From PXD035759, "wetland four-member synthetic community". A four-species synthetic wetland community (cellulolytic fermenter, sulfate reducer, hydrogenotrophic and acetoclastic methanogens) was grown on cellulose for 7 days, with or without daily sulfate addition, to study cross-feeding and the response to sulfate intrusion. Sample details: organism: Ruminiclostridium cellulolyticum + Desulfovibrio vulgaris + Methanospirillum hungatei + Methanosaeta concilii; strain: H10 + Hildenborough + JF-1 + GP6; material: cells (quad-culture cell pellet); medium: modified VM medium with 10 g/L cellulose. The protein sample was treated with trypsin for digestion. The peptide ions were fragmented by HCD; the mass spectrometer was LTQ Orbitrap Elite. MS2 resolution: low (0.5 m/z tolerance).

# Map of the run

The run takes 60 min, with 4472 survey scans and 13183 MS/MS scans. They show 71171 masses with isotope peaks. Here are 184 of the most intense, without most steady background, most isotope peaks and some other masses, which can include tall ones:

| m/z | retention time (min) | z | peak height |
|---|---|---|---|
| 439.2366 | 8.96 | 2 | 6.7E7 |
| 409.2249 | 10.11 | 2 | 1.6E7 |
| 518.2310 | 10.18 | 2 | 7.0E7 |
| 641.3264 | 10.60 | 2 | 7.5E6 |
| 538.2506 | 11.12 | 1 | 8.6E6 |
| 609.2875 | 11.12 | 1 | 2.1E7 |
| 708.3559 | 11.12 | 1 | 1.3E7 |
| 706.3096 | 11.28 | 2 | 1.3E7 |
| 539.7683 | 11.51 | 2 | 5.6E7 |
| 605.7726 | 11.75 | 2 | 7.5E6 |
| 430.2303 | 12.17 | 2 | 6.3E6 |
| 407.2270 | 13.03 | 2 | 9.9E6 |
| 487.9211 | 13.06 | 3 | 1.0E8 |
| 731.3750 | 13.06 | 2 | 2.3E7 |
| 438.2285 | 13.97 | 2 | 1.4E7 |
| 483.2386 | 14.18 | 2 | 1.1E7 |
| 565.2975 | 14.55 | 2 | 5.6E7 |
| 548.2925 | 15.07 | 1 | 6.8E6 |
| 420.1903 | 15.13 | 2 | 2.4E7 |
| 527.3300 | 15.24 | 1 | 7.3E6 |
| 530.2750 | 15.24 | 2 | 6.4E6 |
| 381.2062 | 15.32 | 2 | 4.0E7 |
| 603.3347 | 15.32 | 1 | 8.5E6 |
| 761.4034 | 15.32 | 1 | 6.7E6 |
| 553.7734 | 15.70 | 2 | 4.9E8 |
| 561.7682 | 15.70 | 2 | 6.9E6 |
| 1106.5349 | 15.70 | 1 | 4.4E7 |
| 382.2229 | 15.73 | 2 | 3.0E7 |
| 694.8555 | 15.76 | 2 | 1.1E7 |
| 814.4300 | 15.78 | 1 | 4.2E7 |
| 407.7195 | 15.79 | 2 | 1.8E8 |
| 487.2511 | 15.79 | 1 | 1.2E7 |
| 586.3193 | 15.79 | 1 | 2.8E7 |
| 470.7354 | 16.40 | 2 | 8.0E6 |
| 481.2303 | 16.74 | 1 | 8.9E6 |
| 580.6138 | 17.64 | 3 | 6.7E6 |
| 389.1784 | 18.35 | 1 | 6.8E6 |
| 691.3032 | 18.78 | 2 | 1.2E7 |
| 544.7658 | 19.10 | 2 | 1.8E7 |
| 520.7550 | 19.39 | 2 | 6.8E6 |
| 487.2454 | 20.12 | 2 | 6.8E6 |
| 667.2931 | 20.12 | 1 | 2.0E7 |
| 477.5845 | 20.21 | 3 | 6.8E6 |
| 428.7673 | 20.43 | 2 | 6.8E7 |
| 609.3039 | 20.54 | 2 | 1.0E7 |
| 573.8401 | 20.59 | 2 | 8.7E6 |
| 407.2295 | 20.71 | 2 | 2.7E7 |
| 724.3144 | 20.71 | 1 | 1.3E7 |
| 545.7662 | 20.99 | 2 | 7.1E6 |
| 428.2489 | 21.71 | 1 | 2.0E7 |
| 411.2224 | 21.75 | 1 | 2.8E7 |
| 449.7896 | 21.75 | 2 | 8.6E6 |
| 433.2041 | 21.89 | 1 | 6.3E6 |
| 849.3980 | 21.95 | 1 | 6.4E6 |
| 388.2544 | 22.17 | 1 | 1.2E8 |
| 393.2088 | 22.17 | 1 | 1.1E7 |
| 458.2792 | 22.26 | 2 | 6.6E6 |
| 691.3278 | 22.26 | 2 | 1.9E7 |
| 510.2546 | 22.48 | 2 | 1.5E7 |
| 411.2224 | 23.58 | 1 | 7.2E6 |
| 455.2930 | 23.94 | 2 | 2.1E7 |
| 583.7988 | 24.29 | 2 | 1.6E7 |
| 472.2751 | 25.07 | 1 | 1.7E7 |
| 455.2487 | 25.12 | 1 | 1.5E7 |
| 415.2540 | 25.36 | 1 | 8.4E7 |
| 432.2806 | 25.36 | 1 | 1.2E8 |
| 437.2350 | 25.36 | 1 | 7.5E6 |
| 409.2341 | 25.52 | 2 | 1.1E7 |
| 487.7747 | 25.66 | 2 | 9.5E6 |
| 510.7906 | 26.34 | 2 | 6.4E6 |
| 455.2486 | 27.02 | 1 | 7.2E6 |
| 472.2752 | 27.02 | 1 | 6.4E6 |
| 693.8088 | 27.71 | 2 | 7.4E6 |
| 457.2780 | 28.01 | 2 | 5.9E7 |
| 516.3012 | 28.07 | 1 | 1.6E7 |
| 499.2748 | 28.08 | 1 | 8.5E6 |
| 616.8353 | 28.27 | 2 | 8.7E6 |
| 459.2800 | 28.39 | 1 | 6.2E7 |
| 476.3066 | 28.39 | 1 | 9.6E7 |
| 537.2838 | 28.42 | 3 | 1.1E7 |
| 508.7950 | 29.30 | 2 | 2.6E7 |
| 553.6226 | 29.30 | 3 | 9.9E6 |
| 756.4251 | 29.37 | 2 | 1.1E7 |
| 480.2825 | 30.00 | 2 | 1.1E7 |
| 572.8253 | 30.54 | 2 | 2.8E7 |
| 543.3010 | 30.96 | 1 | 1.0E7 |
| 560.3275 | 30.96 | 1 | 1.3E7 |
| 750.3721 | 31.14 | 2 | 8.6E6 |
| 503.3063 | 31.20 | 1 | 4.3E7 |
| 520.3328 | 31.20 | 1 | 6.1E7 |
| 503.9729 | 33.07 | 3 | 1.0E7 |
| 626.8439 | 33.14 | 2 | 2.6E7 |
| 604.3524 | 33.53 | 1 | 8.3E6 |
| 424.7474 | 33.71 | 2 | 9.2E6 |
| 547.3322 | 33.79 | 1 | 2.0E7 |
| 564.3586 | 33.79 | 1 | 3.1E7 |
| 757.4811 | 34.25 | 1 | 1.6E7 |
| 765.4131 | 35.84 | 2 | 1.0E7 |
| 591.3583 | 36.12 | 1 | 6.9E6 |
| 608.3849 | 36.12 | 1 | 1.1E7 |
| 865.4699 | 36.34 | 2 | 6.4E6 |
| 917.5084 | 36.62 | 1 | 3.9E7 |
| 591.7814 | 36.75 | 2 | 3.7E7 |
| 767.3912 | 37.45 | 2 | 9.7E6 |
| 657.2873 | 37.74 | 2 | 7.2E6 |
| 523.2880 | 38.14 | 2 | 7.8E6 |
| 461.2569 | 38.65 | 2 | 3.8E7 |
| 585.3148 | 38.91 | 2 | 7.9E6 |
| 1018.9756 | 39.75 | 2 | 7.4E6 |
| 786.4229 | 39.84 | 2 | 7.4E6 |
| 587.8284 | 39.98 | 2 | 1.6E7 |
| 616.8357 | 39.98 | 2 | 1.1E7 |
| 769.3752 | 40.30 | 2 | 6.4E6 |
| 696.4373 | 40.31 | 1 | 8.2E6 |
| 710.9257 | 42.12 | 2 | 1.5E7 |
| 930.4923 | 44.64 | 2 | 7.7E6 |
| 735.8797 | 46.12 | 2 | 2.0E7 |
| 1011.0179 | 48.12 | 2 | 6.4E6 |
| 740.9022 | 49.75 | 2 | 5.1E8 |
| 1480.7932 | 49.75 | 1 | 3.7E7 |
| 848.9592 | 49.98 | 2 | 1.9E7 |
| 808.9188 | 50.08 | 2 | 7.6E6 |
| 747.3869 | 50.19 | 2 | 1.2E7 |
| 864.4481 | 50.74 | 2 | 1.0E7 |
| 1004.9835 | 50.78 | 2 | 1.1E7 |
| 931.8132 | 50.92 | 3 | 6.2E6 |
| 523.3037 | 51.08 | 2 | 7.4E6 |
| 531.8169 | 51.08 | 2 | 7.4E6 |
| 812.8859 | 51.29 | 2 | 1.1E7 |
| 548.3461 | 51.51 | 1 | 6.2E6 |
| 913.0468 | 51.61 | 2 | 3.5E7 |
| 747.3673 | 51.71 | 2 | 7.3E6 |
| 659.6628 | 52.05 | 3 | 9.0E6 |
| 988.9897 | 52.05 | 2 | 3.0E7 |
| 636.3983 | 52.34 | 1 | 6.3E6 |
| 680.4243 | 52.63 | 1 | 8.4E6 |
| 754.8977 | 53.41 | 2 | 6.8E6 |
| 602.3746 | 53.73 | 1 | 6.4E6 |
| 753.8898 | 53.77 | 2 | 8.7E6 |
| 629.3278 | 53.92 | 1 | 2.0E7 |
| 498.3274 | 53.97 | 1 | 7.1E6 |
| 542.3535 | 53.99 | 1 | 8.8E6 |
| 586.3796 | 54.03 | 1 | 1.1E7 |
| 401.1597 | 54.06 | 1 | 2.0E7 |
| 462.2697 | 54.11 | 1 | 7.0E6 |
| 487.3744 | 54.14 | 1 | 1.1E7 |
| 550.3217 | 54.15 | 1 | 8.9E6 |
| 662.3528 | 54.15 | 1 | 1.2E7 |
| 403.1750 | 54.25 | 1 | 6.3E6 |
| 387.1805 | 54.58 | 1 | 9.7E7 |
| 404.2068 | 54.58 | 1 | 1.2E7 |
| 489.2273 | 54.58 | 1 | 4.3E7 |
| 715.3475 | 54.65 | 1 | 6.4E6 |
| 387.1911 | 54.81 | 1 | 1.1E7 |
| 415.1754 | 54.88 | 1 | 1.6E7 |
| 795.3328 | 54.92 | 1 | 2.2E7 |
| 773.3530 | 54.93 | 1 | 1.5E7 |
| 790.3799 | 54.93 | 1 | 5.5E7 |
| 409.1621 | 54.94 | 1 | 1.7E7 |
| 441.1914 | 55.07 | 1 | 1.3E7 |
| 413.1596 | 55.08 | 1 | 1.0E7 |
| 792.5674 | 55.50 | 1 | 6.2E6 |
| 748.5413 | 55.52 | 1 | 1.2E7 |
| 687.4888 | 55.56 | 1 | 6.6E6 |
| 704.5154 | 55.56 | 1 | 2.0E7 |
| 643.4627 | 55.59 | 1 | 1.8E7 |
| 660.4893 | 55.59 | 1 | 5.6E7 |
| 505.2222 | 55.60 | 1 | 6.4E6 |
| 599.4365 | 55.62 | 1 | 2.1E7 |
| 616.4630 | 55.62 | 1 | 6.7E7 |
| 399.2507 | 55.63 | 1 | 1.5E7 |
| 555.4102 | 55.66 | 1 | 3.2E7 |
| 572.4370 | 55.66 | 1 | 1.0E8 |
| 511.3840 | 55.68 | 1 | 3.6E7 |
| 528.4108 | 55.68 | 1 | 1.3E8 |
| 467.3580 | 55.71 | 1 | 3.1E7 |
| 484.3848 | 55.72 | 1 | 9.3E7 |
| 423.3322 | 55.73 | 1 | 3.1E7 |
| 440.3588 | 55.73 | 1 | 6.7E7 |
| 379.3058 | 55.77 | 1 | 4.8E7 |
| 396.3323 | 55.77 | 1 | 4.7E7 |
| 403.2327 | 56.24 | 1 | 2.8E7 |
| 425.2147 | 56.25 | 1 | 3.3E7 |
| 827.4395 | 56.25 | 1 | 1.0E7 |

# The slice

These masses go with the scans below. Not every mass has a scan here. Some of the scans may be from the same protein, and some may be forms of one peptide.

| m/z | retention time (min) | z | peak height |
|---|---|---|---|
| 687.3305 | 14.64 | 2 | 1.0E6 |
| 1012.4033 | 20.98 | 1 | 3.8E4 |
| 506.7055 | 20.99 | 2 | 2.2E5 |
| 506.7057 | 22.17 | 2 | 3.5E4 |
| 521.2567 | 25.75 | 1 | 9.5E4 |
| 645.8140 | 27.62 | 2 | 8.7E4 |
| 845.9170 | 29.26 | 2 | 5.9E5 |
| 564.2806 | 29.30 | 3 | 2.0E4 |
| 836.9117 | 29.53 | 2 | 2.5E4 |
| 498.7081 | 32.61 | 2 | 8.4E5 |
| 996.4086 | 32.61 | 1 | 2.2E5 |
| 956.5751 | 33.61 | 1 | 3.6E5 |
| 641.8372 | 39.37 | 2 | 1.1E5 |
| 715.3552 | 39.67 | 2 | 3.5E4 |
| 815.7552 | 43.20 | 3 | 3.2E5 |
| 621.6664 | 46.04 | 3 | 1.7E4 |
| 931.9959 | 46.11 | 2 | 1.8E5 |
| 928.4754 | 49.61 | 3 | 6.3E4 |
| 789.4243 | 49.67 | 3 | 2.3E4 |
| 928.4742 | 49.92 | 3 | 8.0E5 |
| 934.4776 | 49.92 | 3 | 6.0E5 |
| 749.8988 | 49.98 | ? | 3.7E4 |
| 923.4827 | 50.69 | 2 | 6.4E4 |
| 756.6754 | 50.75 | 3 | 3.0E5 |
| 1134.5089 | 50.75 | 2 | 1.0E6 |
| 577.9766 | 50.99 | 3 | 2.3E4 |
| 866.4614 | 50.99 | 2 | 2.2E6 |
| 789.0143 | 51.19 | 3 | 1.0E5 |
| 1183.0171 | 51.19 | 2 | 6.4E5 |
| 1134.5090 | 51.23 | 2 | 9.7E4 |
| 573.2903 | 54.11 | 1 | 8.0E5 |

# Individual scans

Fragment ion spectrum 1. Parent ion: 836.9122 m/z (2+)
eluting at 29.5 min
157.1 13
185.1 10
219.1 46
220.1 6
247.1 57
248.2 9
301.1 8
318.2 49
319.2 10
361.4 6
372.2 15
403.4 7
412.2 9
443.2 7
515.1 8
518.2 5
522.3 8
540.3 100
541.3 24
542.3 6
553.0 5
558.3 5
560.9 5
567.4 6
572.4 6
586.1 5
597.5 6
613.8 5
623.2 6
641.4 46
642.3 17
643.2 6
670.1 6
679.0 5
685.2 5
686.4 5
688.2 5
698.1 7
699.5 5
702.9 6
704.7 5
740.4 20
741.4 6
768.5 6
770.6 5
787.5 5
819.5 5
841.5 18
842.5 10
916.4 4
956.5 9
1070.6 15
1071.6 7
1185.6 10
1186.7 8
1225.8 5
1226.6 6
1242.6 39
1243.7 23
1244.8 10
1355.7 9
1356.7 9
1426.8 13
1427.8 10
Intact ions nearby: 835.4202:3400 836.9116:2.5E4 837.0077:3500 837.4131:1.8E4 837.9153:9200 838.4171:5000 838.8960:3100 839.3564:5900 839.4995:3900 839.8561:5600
Interpreted peaks: none made
Best hit: no peptide assigned

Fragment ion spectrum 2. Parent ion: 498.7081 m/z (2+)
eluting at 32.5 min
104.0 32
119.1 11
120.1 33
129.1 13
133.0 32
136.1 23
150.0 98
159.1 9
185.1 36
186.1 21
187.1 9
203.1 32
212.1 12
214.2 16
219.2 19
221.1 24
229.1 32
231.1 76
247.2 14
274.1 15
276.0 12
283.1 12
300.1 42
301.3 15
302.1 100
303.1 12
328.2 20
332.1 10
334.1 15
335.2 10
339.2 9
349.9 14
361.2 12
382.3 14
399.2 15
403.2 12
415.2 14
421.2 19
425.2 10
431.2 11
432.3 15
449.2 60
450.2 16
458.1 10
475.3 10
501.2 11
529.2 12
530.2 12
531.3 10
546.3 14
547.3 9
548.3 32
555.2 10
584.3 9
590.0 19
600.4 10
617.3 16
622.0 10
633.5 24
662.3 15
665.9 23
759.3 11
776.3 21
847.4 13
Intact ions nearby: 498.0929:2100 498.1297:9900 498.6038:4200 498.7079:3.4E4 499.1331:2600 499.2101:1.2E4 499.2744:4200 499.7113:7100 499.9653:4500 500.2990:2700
Interpreted peaks: y1 +M (150.0); y2 +A (221.1); y3 +N (335.2); y4 +N (449.2); y5 +V (548.3); b2 +DD (231.1); b3 +A (302.1); b6 +FVN (662.3); b7 +N (776.3); b8 +A (847.4); b4-H2O (431.2); b5-H2O (530.2); b7-NH3 (759.3); a2 (203.1); a3 (274.1); M immonium (104.0); F immonium (120.1); y4 isotope (450.2)
Best hit: DDAFVNNAM, probability 0.99

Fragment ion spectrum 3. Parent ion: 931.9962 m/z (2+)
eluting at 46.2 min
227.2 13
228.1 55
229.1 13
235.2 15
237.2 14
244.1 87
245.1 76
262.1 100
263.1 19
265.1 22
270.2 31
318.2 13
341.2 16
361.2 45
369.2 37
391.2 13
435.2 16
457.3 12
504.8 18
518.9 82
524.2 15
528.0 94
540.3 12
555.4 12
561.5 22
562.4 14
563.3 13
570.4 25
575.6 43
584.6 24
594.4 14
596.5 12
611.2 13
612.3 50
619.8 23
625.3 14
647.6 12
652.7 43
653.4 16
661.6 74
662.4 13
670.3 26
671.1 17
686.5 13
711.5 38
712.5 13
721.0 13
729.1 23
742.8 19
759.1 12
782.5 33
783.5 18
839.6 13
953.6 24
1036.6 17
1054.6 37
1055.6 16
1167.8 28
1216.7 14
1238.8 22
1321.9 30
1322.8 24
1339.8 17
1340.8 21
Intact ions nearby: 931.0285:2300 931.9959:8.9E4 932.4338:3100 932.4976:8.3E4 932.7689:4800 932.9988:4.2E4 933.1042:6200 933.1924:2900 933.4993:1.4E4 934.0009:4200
Interpreted peaks: y2 +QD (262.1); y3 +V (361.2); y4 +Y (524.2); y5 +T (625.3); b3 +VGL (270.2); b4 +V (369.2); b6 +KD (612.3); b7 +V (711.5); b8 +A (782.5); b9 +G (839.6); b10 +N (953.6); b11 +T (1054.6); b11 2+ (528.0); b12 +L (1167.8); b13 +A (1238.8); b14 +T (1339.8); y2-H2O (244.1); b6-H2O (594.4); b11-H2O (1036.6); b14-H2O (1321.9); a4 (341.2); b7 isotope (712.5); b8 isotope (783.5); b11 isotope (1055.6)
Best hit: VGLVKDVAGNTLATYVQD, probability 0.99

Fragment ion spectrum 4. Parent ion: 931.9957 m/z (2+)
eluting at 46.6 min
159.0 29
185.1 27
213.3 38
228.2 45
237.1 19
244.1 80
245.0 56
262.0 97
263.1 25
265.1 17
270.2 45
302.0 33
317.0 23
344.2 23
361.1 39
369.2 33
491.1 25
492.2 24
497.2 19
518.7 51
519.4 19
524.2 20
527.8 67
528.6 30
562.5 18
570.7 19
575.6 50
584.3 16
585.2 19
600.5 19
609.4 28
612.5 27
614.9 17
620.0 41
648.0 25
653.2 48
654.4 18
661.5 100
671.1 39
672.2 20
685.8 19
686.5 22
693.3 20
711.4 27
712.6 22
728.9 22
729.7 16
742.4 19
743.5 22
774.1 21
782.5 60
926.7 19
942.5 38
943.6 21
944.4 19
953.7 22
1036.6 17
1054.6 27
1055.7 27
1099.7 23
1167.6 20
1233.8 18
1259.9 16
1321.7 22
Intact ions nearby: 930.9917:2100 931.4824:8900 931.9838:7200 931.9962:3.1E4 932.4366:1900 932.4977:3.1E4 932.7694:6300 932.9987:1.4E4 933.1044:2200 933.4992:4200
The same precursor as scan 3 and at about the same time. The peaks in common include that scan's b8, b10, b11, b11 2+, b12, y2, y3 and y4.
Interpreted peaks: y2 +QD (262.0); y3 +V (361.1); y4 +Y (524.2); b3 +VGL (270.2); b4 +V (369.2); b6 +KD (612.5); b7 +V (711.4); b8 +A (782.5); b10 +GN (953.7); b11 +T (1054.6); b11 2+ (527.8); b12 +L (1167.6); b13 2+ +A (620.0); y2-H2O (244.1); y3-NH3 (344.2); b11-H2O (1036.6); b14-H2O (1321.7); a6 or b12 2+ (584.3)
Best hit: VGLVKDVAGNTLATYVQD, probability 0.99

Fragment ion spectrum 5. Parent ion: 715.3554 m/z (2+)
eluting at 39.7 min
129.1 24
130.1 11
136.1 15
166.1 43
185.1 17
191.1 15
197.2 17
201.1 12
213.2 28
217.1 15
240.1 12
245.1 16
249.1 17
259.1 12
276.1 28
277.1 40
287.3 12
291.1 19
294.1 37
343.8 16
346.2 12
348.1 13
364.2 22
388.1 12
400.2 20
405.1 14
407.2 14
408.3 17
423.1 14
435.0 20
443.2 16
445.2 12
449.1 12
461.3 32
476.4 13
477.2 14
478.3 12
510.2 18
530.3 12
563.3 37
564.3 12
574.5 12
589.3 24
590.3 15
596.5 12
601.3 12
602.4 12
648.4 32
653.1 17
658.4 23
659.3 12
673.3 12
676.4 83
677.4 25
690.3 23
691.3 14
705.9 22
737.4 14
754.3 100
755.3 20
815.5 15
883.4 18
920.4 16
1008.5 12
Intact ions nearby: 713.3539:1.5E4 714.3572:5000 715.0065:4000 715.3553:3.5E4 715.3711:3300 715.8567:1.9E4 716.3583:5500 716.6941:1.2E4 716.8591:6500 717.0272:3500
Interpreted peaks: y1 +M(+15.99) (166.1); y2 +Q (294.1); y3 +E (423.1); y4 +S (510.2); y6 +PF (754.3); b3 +KAS (287.3); b4 +I (400.2); b5 +Y (563.3); b6 +I (676.4); y2-H2O (276.1); y2-NH3 (277.1); b6-H2O (658.4); Y immonium (136.1); b5 isotope (564.3); b6-H2O isotope (659.3); b6 isotope (677.4); y6 isotope (755.3)
Best hit: KASIYIPFSEQM(+15.99), probability 0.99

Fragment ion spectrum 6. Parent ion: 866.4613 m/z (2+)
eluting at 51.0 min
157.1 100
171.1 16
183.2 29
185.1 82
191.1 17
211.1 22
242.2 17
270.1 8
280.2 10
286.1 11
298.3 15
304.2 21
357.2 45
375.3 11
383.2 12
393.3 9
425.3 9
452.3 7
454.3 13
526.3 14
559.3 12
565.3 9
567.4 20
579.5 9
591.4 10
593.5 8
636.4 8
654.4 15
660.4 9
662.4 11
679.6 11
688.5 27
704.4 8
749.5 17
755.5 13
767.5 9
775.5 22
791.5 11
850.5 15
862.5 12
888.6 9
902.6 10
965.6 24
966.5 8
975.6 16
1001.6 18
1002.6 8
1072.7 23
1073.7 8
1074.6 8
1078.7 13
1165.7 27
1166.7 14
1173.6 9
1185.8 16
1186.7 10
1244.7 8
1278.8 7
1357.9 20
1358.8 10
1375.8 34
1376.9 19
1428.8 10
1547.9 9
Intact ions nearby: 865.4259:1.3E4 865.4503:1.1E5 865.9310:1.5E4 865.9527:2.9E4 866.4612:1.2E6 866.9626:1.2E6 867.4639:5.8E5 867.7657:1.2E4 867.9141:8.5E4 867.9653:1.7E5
Interpreted peaks: y2 +GD (191.1); y3 +L (304.2); y4 +A (375.3); y7 +KFV (749.5); y8 +T (850.5); y9 +D (965.6); y10 +I (1078.7); y11 +S (1165.7); y12 +L (1278.8); y13 +P (1375.8); y13 2+ (688.5); y15 +GD (1547.9); b2 +AI (185.1); b3 +G (242.2); b4 +D (357.2); b5 +P (454.3); b6 +L (567.4); b7 +S (654.4); b8 +I (767.5); b13 (1357.9); b14 +A (1428.8); y3-H2O (286.1); b7-H2O (636.4); a2 (157.1); b13 2+ or y13-H2O 2+ (679.6); y9 isotope (966.5); y11 isotope (1166.7); b13 isotope (1358.8); y13 isotope (1376.9)
Best hit: AIGDPLSIDTKFVALGD, probability 0.99

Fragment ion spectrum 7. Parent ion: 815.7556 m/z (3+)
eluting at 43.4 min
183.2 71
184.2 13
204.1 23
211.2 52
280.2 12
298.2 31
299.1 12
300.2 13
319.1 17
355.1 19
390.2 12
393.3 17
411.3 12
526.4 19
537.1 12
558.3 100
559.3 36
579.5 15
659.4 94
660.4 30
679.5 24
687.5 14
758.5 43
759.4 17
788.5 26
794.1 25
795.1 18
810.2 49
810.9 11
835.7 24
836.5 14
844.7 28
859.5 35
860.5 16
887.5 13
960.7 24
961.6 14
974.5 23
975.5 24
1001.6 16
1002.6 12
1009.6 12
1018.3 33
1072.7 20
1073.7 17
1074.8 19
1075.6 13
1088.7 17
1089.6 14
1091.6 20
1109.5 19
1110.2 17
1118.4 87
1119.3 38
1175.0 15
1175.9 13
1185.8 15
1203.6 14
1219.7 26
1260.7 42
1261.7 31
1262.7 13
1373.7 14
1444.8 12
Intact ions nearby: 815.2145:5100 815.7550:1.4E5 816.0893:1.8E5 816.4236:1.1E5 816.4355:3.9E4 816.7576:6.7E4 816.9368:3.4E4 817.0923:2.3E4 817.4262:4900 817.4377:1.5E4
Interpreted peaks: y2 +GK (204.1); y3 +D (319.1); y4 +A (390.2); y6 +PA (558.3); y7 +T (659.4); y8 +V (758.5); y9 +T (859.5); y10 +D (974.5); y11 +N (1088.7); y12 +D (1203.6); y13 +G (1260.7); y14 +L (1373.7); y14 2+ (687.5); y15 +A (1444.8); y19 2+ (960.7); y20 2+ +D (1018.3); y21 2+ +I (1074.8); y22 2+ +S (1118.4); y23 2+ +L (1175.0); b2 +PL (211.2); b3 +S (298.2); b4 +I (411.3); b5 +D (526.4); b9 (1001.6); b10 +A (1072.7); b10 2+ (537.1); b11 +L (1185.8); b13 2+ +GD (679.5); b15 2+ +ND (794.1); b16 2+ +T (844.7); b3-H2O (280.2); b4-H2O (393.3); b16-H2O 2+ (835.7); a2 (183.2); precursor-H2O 3+ (810.2); y6 isotope (559.3); y7 isotope (660.4); y8 isotope (759.4); y9 isotope (860.5); b9 isotope (1002.6); b10 isotope (1073.7); y11 isotope (1089.6); y13 isotope (1261.7)
Best hit: PLSIDTKFVALGDNDTVTPAADGK, probability 0.99

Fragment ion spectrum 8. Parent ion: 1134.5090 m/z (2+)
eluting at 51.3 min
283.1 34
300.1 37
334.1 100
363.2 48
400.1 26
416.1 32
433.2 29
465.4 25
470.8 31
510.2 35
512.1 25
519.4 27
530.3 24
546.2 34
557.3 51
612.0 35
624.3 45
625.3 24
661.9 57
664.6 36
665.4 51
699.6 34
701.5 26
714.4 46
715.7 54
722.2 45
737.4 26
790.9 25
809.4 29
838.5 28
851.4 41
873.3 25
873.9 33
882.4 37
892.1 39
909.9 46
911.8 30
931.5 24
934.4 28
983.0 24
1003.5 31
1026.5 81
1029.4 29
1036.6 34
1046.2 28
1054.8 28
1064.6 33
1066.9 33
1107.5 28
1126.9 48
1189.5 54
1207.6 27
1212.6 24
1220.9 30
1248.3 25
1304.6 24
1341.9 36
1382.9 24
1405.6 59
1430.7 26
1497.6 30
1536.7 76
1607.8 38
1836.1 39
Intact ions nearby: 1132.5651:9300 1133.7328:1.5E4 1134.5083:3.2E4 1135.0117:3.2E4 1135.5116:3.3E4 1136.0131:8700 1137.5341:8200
Interpreted peaks: y3 +TDK (363.2); y4 +F (510.2); y5 +N (624.3); y6 +L (737.4); y7 +T (838.5); y9 +TS (1026.5); y10 +Y (1189.5); y12 +DT (1405.6); y13 +M (1536.7); y14 +A (1607.8); b3 +DAF (334.1); b4 +V (433.2); b13 (1430.7); b5-NH3 (530.3); b7-H2O (714.4); a5 (519.4); y5 isotope (625.3)
Best hit: DAFVNNAMDTYTSTLNFTDK, probability 0.99

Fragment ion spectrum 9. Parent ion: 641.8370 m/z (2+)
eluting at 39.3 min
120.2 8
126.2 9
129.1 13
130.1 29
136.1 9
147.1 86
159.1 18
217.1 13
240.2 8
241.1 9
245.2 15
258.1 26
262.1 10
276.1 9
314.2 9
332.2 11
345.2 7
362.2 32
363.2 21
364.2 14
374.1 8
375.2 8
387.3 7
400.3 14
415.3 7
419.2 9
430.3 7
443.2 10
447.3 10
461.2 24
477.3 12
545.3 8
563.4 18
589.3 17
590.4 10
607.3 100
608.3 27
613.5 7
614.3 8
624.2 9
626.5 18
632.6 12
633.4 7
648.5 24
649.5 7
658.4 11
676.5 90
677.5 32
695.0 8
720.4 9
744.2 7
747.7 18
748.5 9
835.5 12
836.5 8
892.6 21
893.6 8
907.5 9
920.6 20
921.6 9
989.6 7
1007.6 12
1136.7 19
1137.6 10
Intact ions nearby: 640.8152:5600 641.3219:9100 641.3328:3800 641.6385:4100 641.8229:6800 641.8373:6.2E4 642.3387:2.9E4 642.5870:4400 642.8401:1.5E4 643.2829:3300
Against scan 5, the neutral mass is about 147.04 Da lighter. Recurring here: scan 5's b4, b5 and b6. Shifted by that mass: that scan's y2 to 147.1 (y1 here), y3 to 276.1 (y2 here), y4 to 363.2 (y3 here), y6 to 607.3 (y5 here).
Interpreted peaks: y1 +Q (147.1); y2 +E (276.1); y3 +S (363.2); y5 +PF (607.3); y6 +I (720.4); b4 (400.3); b5 +Y (563.4); b6 +I (676.5); b7 2+ +P (387.3); b8 +F (920.6); b9 +S (1007.6); b10 +E (1136.7); y1-H2O (129.1); y1-NH3 (130.1); y2-H2O (258.1); y3-H2O (345.2); y5-H2O (589.3); b5-H2O (545.3); b6-H2O (658.4); b9-H2O (989.6); a6 (648.5); a8 (892.6); F immonium (120.2); Y immonium (136.1); y5 isotope (608.3); b6 isotope (677.5); b8 isotope (921.6)
Best hit: KASIYIPFSEQ, probability 0.99

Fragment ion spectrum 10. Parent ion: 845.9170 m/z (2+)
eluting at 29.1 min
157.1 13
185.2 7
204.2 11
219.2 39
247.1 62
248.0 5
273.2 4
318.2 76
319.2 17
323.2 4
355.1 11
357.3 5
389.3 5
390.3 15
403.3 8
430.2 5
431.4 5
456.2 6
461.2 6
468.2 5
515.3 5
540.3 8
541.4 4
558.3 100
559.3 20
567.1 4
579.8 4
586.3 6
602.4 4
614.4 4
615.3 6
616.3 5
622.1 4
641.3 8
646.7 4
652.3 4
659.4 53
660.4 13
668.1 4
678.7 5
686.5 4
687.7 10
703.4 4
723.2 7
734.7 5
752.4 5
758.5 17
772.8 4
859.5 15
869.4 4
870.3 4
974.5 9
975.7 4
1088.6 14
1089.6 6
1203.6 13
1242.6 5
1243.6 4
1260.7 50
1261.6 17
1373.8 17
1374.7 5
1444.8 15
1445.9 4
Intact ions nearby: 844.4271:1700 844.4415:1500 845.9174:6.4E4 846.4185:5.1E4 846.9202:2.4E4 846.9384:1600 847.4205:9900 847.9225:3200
Against scan 7, this peptide measures about 754.43 Da lighter. Recurring here: that scan's y9, y10, y11, y12, y13, y14, y14 2+ and y15. Shifted by that mass: that scan's b9 to 247.1 (b2 here), b10 to 318.2 (b3 here), b11 to 431.4 (b4 here).
Interpreted peaks: y2 +GK (204.2); y3 +D (319.2); y4 +A (390.3); y5 +A (461.2); y6 +P (558.3); y7 +T (659.4); y8 +V (758.5); y9 +T (859.5); y9 2+ (430.2); y10 +D (974.5); y11 +N (1088.6); y12 +D (1203.6); y12 2+ (602.4); y13 +G (1260.7); y14 +L (1373.8); y14 2+ (687.7); y15 +A (1444.8); b2 +FV (247.1); b3 +A (318.2); b4 +L (431.4); y6-H2O (540.3); y7-H2O (641.3); y13-H2O (1242.6); b6-NH3 (586.3); a2 (219.2); a4 (403.3); y6 isotope (559.3); y7 isotope (660.4); y10 isotope (975.7); y11 isotope (1089.6); y13 isotope (1261.6); y14 isotope (1374.7); y15 isotope (1445.9)
Best hit: FVALGDNDTVTPAADGK, probability 0.99

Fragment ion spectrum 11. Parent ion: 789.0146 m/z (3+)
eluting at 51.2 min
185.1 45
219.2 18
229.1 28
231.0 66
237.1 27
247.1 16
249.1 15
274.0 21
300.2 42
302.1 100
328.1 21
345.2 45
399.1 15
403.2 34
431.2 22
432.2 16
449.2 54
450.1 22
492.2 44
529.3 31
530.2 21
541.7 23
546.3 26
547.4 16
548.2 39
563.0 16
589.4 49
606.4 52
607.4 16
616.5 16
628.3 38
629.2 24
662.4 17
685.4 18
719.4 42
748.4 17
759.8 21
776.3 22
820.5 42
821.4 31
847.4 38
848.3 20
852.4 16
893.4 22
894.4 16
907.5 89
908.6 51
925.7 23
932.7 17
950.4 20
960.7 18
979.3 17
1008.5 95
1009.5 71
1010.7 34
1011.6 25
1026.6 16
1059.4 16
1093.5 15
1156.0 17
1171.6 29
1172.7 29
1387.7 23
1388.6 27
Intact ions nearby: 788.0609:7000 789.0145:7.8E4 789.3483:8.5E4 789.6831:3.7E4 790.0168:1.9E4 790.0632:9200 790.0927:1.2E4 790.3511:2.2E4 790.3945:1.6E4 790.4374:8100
Interpreted peaks: none made
Best hit: unassigned

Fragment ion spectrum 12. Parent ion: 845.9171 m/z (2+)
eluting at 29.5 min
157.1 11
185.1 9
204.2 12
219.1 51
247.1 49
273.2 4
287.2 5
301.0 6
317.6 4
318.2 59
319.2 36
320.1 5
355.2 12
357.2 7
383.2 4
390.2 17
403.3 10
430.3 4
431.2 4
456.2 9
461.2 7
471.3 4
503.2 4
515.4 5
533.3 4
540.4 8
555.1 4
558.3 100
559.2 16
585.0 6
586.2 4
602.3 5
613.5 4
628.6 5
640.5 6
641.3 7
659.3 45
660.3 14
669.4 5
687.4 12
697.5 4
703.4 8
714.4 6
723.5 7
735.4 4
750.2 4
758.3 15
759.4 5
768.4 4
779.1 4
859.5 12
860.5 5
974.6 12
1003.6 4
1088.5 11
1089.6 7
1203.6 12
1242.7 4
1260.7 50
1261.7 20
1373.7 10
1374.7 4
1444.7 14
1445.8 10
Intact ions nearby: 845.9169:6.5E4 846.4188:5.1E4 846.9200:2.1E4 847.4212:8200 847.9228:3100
The same precursor as scan 10 and at about the same time. Shared peaks include scan 10's y10, y11, y12, y12 2+, y13, y14, y14 2+ and y15.
Interpreted peaks: y2 +GK (204.2); y3 +D (319.2); y4 +A (390.2); y5 +A (461.2); y6 +P (558.3); y7 +T (659.3); y8 +V (758.3); y9 +T (859.5); y9 2+ (430.3); y10 +D (974.6); y11 +N (1088.5); y12 +D (1203.6); y12 2+ (602.3); y13 +G (1260.7); y14 +L (1373.7); y14 2+ (687.4); y15 +A (1444.7); b2 +FV (247.1); b3 +A (318.2); b4 +L (431.2); y6-H2O (540.4); y7-H2O (641.3); y13-H2O (1242.7); b5-NH3 (471.3); a2 (219.1); a4 (403.3); y6 isotope (559.2); y7 isotope (660.3); y8 isotope (759.4); y9 isotope (860.5); y11 isotope (1089.6); y13 isotope (1261.7); y14 isotope (1374.7); y15 isotope (1445.8)
Best hit: FVALGDNDTVTPAADGK, probability 0.99

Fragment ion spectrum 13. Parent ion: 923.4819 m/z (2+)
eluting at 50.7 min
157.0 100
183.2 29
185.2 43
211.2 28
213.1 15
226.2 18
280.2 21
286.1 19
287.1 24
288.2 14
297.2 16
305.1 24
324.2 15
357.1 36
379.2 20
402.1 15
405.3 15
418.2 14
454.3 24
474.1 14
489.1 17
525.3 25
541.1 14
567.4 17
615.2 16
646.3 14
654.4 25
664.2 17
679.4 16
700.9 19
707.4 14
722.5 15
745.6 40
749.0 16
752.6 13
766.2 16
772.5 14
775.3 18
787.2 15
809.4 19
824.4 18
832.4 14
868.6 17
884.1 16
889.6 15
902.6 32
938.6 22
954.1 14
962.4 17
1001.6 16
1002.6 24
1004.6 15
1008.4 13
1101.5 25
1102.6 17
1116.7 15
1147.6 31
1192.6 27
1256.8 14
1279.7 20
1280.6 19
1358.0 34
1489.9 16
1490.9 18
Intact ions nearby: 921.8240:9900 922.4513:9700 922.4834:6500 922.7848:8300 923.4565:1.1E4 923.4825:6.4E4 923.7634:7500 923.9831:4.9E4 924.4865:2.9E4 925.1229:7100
Against scan 6, the neutral mass is about 114.04 Da heavier. The peaks in common include scan 6's b2, b4, b5, b6 and b7. Moved by the same mass: scan 6's y2 to 305.1 (y3 here), y3 to 418.2 (y4 here), y4 to 489.1 (y5 here), y10 to 1192.6 (y11 here), y11 to 1279.7 (y12 here).
Interpreted peaks: y3 +GDN (305.1); y4 +L (418.2); y5 +A (489.1); y11 (1192.6); y12 +S (1279.7); y14 +PL (1489.9); y14 2+ (745.6); b2 +AI (185.2); b4 +GD (357.1); b5 +P (454.3); b6 +L (567.4); b7 +S (654.4); b13 2+ (679.4); y3-H2O (287.1); a2 (157.0); y12 isotope (1280.6); y14 isotope (1490.9)
Best hit: AIGDPLSIDTKFVALGDN, probability 0.90

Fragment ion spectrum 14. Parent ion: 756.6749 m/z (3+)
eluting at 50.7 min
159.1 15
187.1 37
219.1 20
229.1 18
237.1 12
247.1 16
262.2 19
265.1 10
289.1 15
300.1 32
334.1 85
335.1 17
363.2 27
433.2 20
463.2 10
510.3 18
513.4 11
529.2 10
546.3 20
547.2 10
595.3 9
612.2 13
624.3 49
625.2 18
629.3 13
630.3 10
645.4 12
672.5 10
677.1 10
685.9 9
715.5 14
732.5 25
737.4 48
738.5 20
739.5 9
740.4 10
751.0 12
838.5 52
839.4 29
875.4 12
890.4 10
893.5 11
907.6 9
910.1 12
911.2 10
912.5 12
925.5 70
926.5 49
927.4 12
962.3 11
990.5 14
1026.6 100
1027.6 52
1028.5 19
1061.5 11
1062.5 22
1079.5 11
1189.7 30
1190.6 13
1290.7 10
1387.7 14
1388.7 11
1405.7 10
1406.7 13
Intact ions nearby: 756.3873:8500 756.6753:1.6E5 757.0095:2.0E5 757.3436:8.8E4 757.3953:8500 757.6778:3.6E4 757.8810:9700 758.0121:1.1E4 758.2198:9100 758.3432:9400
The same neutral mass as scan 8, at another charge. The peaks in common include that scan's y3, y4, y5, y6, y7, y9, y10 and y12.
Interpreted peaks: y2 +DK (262.2); y3 +T (363.2); y4 +F (510.3); y5 +N (624.3); y6 +L (737.4); y7 +T (838.5); y8 +S (925.5); y9 +T (1026.6); y10 +Y (1189.7); y10 2+ (595.3); y11 +T (1290.7); y12 +D (1405.7); b2 +DA (187.1); b3 +F (334.1); b4 +V (433.2); b7 +NNA (732.5); b10 +MDT (1079.5); b12 2+ +YT (672.5); b5-H2O (529.2); b10-NH3 (1062.5); a2 (159.1); b19 2+ or b10-H2O (1061.5); precursor-H2O 3+ (751.0); y5 isotope (625.2); y6 isotope (738.5); y7 isotope (839.4); y8 isotope (926.5); y9 isotope (1027.6); y10 isotope (1190.6)
Best hit: DAFVNNAMDTYTSTLNFTDK, probability 0.99

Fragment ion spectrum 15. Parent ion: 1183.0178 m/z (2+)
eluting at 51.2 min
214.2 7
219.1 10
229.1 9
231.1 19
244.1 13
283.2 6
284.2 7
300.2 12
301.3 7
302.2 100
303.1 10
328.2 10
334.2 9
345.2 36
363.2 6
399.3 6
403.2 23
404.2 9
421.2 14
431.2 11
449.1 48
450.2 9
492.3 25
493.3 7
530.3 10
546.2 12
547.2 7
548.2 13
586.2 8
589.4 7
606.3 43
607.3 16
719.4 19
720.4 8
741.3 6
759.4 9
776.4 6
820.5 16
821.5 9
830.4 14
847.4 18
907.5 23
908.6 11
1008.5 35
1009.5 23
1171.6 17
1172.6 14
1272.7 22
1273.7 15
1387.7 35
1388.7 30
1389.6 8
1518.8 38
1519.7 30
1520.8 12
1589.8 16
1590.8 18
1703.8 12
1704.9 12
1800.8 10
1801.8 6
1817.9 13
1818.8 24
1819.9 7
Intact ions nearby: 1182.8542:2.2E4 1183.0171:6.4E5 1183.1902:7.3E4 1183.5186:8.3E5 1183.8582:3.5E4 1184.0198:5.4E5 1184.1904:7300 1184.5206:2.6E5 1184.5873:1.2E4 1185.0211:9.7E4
Compared with scan 2, the neutral mass is about 1368.62 Da heavier. The peaks in common include that scan's b2, b3, b7 and b8. Shifted by that mass: that scan's y1 to 1518.8 (y13 here), y2 to 1589.8 (y14 here), y3 to 1703.8 (y15 here), y4 to 1817.9 (y16 here).
Interpreted peaks: y2 +D(-18.01)K (244.1); y3 +T (345.2); y4 +F (492.3); y5 +N (606.3); y6 +L (719.4); y7 +T (820.5); y8 +S (907.5); y9 +T (1008.5); y10 +Y (1171.6); y10 2+ (586.2); y11 +T (1272.7); y12 +D (1387.7); y13 +M (1518.8); y14 +A (1589.8); y15 +N (1703.8); y16 +N (1817.9); b2 +DD (231.1); b3 +A (302.2); b4 +F (449.1); b5 +V (548.2); b7 +NN (776.4); b8 +A (847.4); y3-NH3 (328.2); y5-NH3 (589.4); y16-NH3 (1800.8); b3-H2O (284.2); b4-H2O (431.2); b5-H2O (530.3); b7-NH3 (759.4); b8-NH3 (830.4); a4 (421.2); b4 isotope (450.2); y4 isotope (493.3); y5 isotope (607.3); y6 isotope (720.4); y7 isotope (821.5); y8 isotope (908.6); y9 isotope (1009.5); y10 isotope (1172.6); y11 isotope (1273.7); y12 isotope (1388.7); y13 isotope (1519.7); y14 isotope (1590.8); y15 isotope (1704.9); y16-NH3 isotope (1801.8)
Best hit: DDAFVNNAMDTYTSTLNFTD(-18.01)K, probability 0.80; or DDAFVNNAMDTYTSTLNFT(-18.01)DK, probability 0.10
Localization is not certain.

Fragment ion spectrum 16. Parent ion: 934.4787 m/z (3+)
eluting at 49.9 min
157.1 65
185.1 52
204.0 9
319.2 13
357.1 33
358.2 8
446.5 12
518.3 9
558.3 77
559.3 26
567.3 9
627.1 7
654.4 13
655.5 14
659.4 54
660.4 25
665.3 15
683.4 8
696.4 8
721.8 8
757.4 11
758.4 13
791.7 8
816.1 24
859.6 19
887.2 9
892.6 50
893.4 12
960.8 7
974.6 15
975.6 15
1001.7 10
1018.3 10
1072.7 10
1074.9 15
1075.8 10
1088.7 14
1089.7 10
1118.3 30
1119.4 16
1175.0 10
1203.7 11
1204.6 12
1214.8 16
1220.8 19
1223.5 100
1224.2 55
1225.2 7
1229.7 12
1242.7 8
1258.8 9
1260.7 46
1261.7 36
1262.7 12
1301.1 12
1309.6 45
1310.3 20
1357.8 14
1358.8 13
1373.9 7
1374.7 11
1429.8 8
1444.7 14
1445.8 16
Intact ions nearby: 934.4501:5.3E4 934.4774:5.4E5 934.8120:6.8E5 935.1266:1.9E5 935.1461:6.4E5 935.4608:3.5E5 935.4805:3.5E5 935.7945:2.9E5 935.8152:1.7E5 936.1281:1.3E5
Relative to scan 7, the neutral mass is about 356.17 Da heavier. Recurring here: scan 7's y12, y13, y15, y19 2+, y20 2+, y21 2+, y22 2+ and y23 2+. Moved by the same mass: that scan's b2 to 567.3 (b6 here), b3 to 654.4 (b7 here), b9 to 1357.8 (b13 here).
Interpreted peaks: y2 +GK (204.0); y3 +D (319.2); y6 +PAA (558.3); y7 +T (659.4); y8 +V (758.4); y9 +T (859.6); y10 +D (974.6); y12 +DN (1203.7); y13 +G (1260.7); y15 +AL (1444.7); y19 2+ (960.8); y20 2+ +D (1018.3); y21 2+ +I (1074.9); y22 2+ +S (1118.3); y23 2+ +L (1175.0); y24 2+ +P (1223.5); y24 3+ (816.1); y26 2+ +GD (1309.6); b2 +AI (185.1); b4 +GD (357.1); b6 +PL (567.3); b7 +S (654.4); b12 (1258.8); b13 +V (1357.8); a2 (157.1); b4 isotope (358.2); y6 isotope (559.3); y7 isotope (660.4); y13 isotope (1261.7); b13 isotope (1358.8)
Best hit: AIGDPLSIDTKFVALGDNDTVTPAADGK, probability 0.99

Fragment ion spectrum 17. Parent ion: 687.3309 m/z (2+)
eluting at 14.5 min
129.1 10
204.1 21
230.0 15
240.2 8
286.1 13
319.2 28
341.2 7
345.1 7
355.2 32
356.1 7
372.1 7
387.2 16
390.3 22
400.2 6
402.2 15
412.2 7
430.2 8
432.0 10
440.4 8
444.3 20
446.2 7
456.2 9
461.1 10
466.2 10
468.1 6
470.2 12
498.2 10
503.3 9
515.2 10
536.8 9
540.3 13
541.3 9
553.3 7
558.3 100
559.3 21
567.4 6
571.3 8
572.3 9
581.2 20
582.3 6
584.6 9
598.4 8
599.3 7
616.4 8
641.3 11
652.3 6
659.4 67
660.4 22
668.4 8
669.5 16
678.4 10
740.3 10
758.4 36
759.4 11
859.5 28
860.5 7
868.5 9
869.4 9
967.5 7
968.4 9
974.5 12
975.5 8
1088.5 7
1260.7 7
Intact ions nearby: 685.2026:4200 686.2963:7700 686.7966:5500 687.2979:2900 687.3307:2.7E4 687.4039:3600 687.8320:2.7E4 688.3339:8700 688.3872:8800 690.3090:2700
Relative to scan 10, the neutral mass is about 317.17 Da lighter. Recurring here: that scan's y6, y7, y8, y9, y9 2+, y10, y11 and y13.
Interpreted peaks: y2 +GK (204.1); y3 +D (319.2); y4 +A (390.3); y5 +A (461.1); y6 +P (558.3); y7 +T (659.4); y8 +V (758.4); y9 +T (859.5); y9 2+ (430.2); y10 +D (974.5); y11 +N (1088.5); y13 +GD (1260.7); b3 +LGD (286.1); b4 +N (400.2); b5 +D (515.2); b6 +T (616.4); y1-H2O (129.1); y5-NH3 (444.3); y6-H2O (540.3); y7-H2O (641.3); b5-NH3 (498.2); b6-H2O (598.4); b10-NH3 (967.5); precursor-H2O 2+ (678.4); y6 isotope (559.3); y7 isotope (660.4); y8 isotope (759.4); y9 isotope (860.5); y10 isotope (975.5)
Best hit: LGDNDTVTPAADGK, probability 0.99

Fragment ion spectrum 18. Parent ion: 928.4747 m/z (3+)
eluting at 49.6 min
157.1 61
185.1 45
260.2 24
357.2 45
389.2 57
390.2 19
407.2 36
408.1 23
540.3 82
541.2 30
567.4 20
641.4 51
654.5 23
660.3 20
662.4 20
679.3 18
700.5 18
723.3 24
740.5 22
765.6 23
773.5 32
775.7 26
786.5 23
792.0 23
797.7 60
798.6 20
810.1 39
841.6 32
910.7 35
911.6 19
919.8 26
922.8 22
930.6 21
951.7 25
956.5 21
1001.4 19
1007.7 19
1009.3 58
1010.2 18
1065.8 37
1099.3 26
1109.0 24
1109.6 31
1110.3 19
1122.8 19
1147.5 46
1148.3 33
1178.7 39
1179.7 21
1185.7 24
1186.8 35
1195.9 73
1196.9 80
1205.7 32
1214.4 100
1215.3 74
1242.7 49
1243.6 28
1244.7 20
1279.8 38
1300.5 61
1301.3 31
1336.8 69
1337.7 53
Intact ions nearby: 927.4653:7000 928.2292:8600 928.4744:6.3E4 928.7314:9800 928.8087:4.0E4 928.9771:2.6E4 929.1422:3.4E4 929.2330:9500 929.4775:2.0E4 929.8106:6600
Compared with scan 16, this peptide measures about 18.01 Da lighter. Recurring here: that scan's b2, b4, b6 and b7. Shifted by that mass: that scan's y6 to 540.3, y7 to 641.4, y8 to 740.5, y9 to 841.6, y10 to 956.5.
Interpreted peaks: y6 (540.3); y7 +T (641.4); y8 +V (740.5); y9 +T (841.6); y10 +D (956.5); y12 +DN (1185.7); y19 2+ (951.7); y20 2+ +D (1009.3); y21 2+ +I (1065.8); y22 2+ +S (1109.0); y24 2+ +PL (1214.4); y24 3+ (810.1); y26 2+ +GD (1300.5); b2 +AI (185.1); b4 +GD (357.2); b6 +PL (567.4); b7 +S (654.5); b13 2+ (679.3); b22 2+ (1122.8); y8-NH3 (723.3); a2 (157.1); precursor-H2O 3+ (922.8); y6 isotope (541.2)
Best hit: AIGDPLSIDTKFVALGDNDTVTPAAD(-18.01)GK, probability 0.60; or AIGDPLSIDTKFVALGDNDTVT(-18.01)PAADGK, probability 0.10
Localization is not certain.

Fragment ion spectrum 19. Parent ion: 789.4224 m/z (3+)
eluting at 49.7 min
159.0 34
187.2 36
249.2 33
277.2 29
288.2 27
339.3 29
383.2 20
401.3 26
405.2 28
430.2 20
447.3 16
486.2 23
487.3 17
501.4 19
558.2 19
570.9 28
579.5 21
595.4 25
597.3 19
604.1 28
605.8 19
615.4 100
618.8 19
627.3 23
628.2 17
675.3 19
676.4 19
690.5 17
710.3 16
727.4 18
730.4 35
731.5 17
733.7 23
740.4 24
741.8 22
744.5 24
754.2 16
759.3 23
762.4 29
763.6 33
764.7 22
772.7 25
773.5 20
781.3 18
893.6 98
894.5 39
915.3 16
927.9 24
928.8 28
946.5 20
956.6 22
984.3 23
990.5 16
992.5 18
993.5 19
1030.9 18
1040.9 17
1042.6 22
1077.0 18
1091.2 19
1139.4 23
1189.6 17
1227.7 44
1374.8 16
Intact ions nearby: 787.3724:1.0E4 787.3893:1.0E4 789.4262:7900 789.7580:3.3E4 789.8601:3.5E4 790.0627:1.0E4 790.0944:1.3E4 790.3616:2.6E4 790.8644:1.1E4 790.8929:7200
Interpreted peaks: y5 (615.4); y6 +D (730.4); y7 +Y (893.6); y7 2+ (447.3); y8 +V (992.5); b2 +SV (187.2); b3 +T (288.2); b4 +I (401.3); b12 (1227.7); b13 +F (1374.8); b4-H2O (383.2); b6-H2O (595.4); a2 (159.0); y6 isotope (731.5); y7 isotope (894.5)
Best hit: SVTIVLDKNADAFVYDQVQIK, probability 0.99

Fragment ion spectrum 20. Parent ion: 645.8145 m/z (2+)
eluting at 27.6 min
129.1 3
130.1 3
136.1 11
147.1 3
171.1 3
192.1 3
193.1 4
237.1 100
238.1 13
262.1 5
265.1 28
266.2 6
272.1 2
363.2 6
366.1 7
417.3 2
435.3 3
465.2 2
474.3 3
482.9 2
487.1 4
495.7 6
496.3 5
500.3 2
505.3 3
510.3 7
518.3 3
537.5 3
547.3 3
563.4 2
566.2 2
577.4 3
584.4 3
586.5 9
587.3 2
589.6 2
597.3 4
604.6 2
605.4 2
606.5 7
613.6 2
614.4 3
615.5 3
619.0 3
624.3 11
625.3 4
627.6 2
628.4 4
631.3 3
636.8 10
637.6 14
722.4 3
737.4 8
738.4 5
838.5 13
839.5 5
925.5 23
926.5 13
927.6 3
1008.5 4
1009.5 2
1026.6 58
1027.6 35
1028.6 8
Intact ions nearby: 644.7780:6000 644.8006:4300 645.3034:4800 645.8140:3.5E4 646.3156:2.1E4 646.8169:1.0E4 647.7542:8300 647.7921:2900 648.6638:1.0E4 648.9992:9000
Against scan 14, this peptide measures about 977.39 Da lighter. The peaks in common include that scan's y2, y3, y4, y5, y6, y7, y8 and y9.
Interpreted peaks: y1 +K (147.1); y2 +D (262.1); y3 +T (363.2); y4 +F (510.3); y5 +N (624.3); y6 +L (737.4); y7 +T (838.5); y8 +S (925.5); y9 +T (1026.6); b2 +TY (265.1); b3 +T (366.1); y1-H2O (129.1); y9-H2O (1008.5); y10-H2O 2+ (586.5); a2 (237.1); precursor-H2O 2+ (636.8); Y immonium (136.1); y5 isotope (625.3); y7 isotope (839.5); y8 isotope (926.5); y9 isotope (1027.6)
Best hit: TYTSTLNFTDK, probability 0.99

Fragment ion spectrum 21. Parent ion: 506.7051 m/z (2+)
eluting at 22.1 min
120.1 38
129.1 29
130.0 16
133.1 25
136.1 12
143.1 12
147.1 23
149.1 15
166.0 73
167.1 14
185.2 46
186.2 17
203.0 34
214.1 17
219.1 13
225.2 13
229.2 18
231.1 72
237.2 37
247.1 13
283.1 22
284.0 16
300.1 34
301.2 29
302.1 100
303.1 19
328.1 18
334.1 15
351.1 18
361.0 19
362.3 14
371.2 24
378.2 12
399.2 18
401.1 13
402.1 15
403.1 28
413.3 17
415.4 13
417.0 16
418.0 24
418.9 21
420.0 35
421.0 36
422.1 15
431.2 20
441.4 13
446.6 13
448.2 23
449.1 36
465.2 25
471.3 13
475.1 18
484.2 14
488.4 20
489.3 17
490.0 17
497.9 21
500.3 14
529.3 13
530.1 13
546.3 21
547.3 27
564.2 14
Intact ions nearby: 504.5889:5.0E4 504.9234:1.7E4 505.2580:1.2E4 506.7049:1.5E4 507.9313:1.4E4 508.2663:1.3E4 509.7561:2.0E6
Compared with scan 2, the neutral mass is about 15.99 Da heavier. Shared peaks include scan 2's b2 and b3. Shifted by that mass: that scan's y1 to 166.0, y2 to 237.2, y3 to 351.1, y4 to 465.2, y5 to 564.2.
Interpreted peaks: y1 +M(+15.99) (166.0); y2 +A (237.2); y3 +N (351.1); y4 +N (465.2); y5 +V (564.2); b2 +DD (231.1); b3 +A (302.1); b4 +F (449.1); y2-H2O (219.1); y3-NH3 (334.1); y4-NH3 (448.2); a2 (203.0); precursor-H2O 2+ (497.9); F immonium (120.1)
Best hit: DDAFVNNAM(+15.99), probability 0.99

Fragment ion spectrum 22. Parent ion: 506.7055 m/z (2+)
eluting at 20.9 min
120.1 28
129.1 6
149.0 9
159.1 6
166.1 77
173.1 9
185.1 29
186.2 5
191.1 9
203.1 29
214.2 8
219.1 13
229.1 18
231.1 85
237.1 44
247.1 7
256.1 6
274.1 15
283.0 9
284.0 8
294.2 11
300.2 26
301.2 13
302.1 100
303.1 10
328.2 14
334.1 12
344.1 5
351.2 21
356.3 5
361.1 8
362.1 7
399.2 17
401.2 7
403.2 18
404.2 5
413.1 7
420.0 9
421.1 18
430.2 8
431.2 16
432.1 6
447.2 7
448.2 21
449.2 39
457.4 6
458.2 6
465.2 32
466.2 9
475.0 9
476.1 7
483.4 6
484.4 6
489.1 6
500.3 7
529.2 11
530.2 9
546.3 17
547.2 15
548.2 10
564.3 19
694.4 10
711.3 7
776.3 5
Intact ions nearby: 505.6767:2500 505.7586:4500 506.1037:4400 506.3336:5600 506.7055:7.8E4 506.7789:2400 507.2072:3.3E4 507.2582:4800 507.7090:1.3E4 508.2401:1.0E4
The same precursor as scan 21. Shared peaks include that scan's b2, b3, b4, y1, y2, y3, y4 and y5.
Interpreted peaks: y1 +M(+15.99) (166.1); y2 +A (237.1); y3 +N (351.2); y4 +N (465.2); y5 +V (564.3); y6 +F (711.3); b2 +DD (231.1); b3 +A (302.1); b4 +F (449.2); b7 +VNN (776.3); y2-H2O (219.1); y3-NH3 (334.1); y4-H2O (447.2); y4-NH3 (448.2); b4-H2O (431.2); a2 (203.1); a3 (274.1); F immonium (120.1); b4-H2O isotope (432.1); y4 isotope (466.2)
Best hit: DDAFVNNAM(+15.99), probability 0.99

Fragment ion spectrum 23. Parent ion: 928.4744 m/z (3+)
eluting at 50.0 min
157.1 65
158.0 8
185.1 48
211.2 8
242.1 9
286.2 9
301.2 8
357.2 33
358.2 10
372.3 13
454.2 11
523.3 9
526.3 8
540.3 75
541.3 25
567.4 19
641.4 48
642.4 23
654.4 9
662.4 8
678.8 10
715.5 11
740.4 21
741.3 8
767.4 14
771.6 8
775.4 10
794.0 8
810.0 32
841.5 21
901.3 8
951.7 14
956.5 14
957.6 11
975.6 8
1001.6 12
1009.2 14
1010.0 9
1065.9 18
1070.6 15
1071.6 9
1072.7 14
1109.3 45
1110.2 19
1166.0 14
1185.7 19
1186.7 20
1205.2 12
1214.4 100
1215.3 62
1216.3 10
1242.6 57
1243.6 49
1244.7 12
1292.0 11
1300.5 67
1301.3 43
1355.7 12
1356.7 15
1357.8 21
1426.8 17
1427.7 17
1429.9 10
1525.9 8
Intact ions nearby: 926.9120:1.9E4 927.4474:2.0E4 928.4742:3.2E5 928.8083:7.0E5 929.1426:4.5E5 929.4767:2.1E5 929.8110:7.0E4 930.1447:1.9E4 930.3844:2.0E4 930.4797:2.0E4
Compared with scan 16, the neutral mass is about 18.01 Da lighter. The peaks in common include scan 16's b2, b4, b6, b7 and b13. Shifted by that mass: scan 16's y3 to 301.2, y6 to 540.3, y7 to 641.4, y8 to 740.4, y9 to 841.5.
Interpreted peaks: y3 +D(-18.01)GK (301.2); y4 +A (372.3); y6 +PA (540.3); y7 +T (641.4); y8 +V (740.4); y9 +T (841.5); y10 +D (956.5); y11 +N (1070.6); y12 +D (1185.7); y13 +G (1242.6); y14 +L (1355.7); y14 2+ (678.8); y15 +A (1426.8); y16 +V (1525.9); y18 2+ +KF (901.3); y19 2+ +T (951.7); y20 2+ +D (1009.2); y21 2+ +I (1065.9); y22 2+ +S (1109.3); y23 2+ +L (1166.0); y24 2+ +P (1214.4); y24 3+ (810.0); y26 2+ +GD (1300.5); y27 2+ +I (1356.7); b2 +AI (185.1); b3 +G (242.1); b4 +D (357.2); b5 +P (454.2); b6 +L (567.4); b7 +S (654.4); b8 +I (767.4); b13 (1357.8); b15 2+ +AL (771.6); y6-NH3 (523.3); y24-H2O 2+ (1205.2); a2 (157.1); b4 isotope (358.2); y6 isotope (541.3); y7 isotope (642.4); y8 isotope (741.3); y11 isotope (1071.6); y13 isotope (1243.6); y15 isotope (1427.7)
Best hit: AIGDPLSIDTKFVALGDNDTVTPAAD(-18.01)GK, probability 0.85

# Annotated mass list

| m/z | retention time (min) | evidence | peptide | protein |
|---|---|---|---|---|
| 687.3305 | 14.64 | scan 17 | LGDNDTVTPAADGK | SLH domain-containing protein (B8I1Q1) |
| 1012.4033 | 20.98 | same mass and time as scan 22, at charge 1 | DDAFVNNAM(+15.99) | SLH domain-containing protein (B8I1Q1) |
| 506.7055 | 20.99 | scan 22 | DDAFVNNAM(+15.99) | SLH domain-containing protein (B8I1Q1) |
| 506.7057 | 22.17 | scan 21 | DDAFVNNAM(+15.99) | SLH domain-containing protein (B8I1Q1) |
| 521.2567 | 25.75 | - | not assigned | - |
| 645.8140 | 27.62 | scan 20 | TYTSTLNFTDK | SLH domain-containing protein (B8I1Q1) |
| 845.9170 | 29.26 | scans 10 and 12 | FVALGDNDTVTPAADGK | SLH domain-containing protein (B8I1Q1) |
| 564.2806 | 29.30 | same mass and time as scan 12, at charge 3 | FVALGDNDTVTPAADGK | SLH domain-containing protein (B8I1Q1) |
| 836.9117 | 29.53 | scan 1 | not assigned | - |
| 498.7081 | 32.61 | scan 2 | DDAFVNNAM | SLH domain-containing protein (B8I1Q1) |
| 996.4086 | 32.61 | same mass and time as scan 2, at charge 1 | DDAFVNNAM | SLH domain-containing protein (B8I1Q1) |
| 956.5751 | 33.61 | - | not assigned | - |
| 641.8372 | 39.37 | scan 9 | KASIYIPFSEQ | SLH domain-containing protein (B8I1Q1) |
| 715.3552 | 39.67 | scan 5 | KASIYIPFSEQM(+15.99) | SLH domain-containing protein (B8I1Q1) |
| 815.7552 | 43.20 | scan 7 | PLSIDTKFVALGDNDTVTPAADGK | SLH domain-containing protein (B8I1Q1) |
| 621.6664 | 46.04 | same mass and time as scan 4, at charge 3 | VGLVKDVAGNTLATYVQD | SLH domain-containing protein (B8I1Q1) |
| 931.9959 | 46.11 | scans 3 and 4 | VGLVKDVAGNTLATYVQD | SLH domain-containing protein (B8I1Q1) |
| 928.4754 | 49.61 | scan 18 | AIGDPLSIDTKFVALGDNDTVTPAAD(-18.01)GK (uncertain) | SLH domain-containing protein (B8I1Q1), if the peptide is right |
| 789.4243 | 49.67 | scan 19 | SVTIVLDKNADAFVYDQVQIK | SLH domain-containing protein (B8I1Q1) |
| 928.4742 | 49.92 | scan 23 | AIGDPLSIDTKFVALGDNDTVTPAAD(-18.01)GK | SLH domain-containing protein (B8I1Q1) |
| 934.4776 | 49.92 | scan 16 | AIGDPLSIDTKFVALGDNDTVTPAADGK | SLH domain-containing protein (B8I1Q1) |
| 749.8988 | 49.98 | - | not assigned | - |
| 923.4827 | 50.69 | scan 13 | AIGDPLSIDTKFVALGDN | SLH domain-containing protein (B8I1Q1) |
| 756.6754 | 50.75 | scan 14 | DAFVNNAMDTYTSTLNFTDK | SLH domain-containing protein (B8I1Q1) |
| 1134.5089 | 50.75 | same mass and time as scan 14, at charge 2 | DAFVNNAMDTYTSTLNFTDK | SLH domain-containing protein (B8I1Q1) |
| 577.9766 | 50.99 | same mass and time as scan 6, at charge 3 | AIGDPLSIDTKFVALGD | SLH domain-containing protein (B8I1Q1) |
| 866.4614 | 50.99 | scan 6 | AIGDPLSIDTKFVALGD | SLH domain-containing protein (B8I1Q1) |
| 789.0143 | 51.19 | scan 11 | not assigned | - |
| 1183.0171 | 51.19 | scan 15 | DDAFVNNAMDTYTSTLNFTD(-18.01)K (site uncertain) | SLH domain-containing protein (B8I1Q1) |
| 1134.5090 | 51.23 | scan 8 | DAFVNNAMDTYTSTLNFTDK | SLH domain-containing protein (B8I1Q1) |
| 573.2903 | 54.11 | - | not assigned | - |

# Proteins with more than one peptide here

- Scans 2, 3, 4, 5, 6, 7, 8, 9, 10, 12, 13, 14, 15, 16, 17, 19, 20, 21, 22 and 23: 14 peptides of SLH domain-containing protein (Ccel_3398, B8I1Q1). These scans cover residues 626-646, 671-682 and 695-761 of its 974 residues. Scan 18 may belong here too.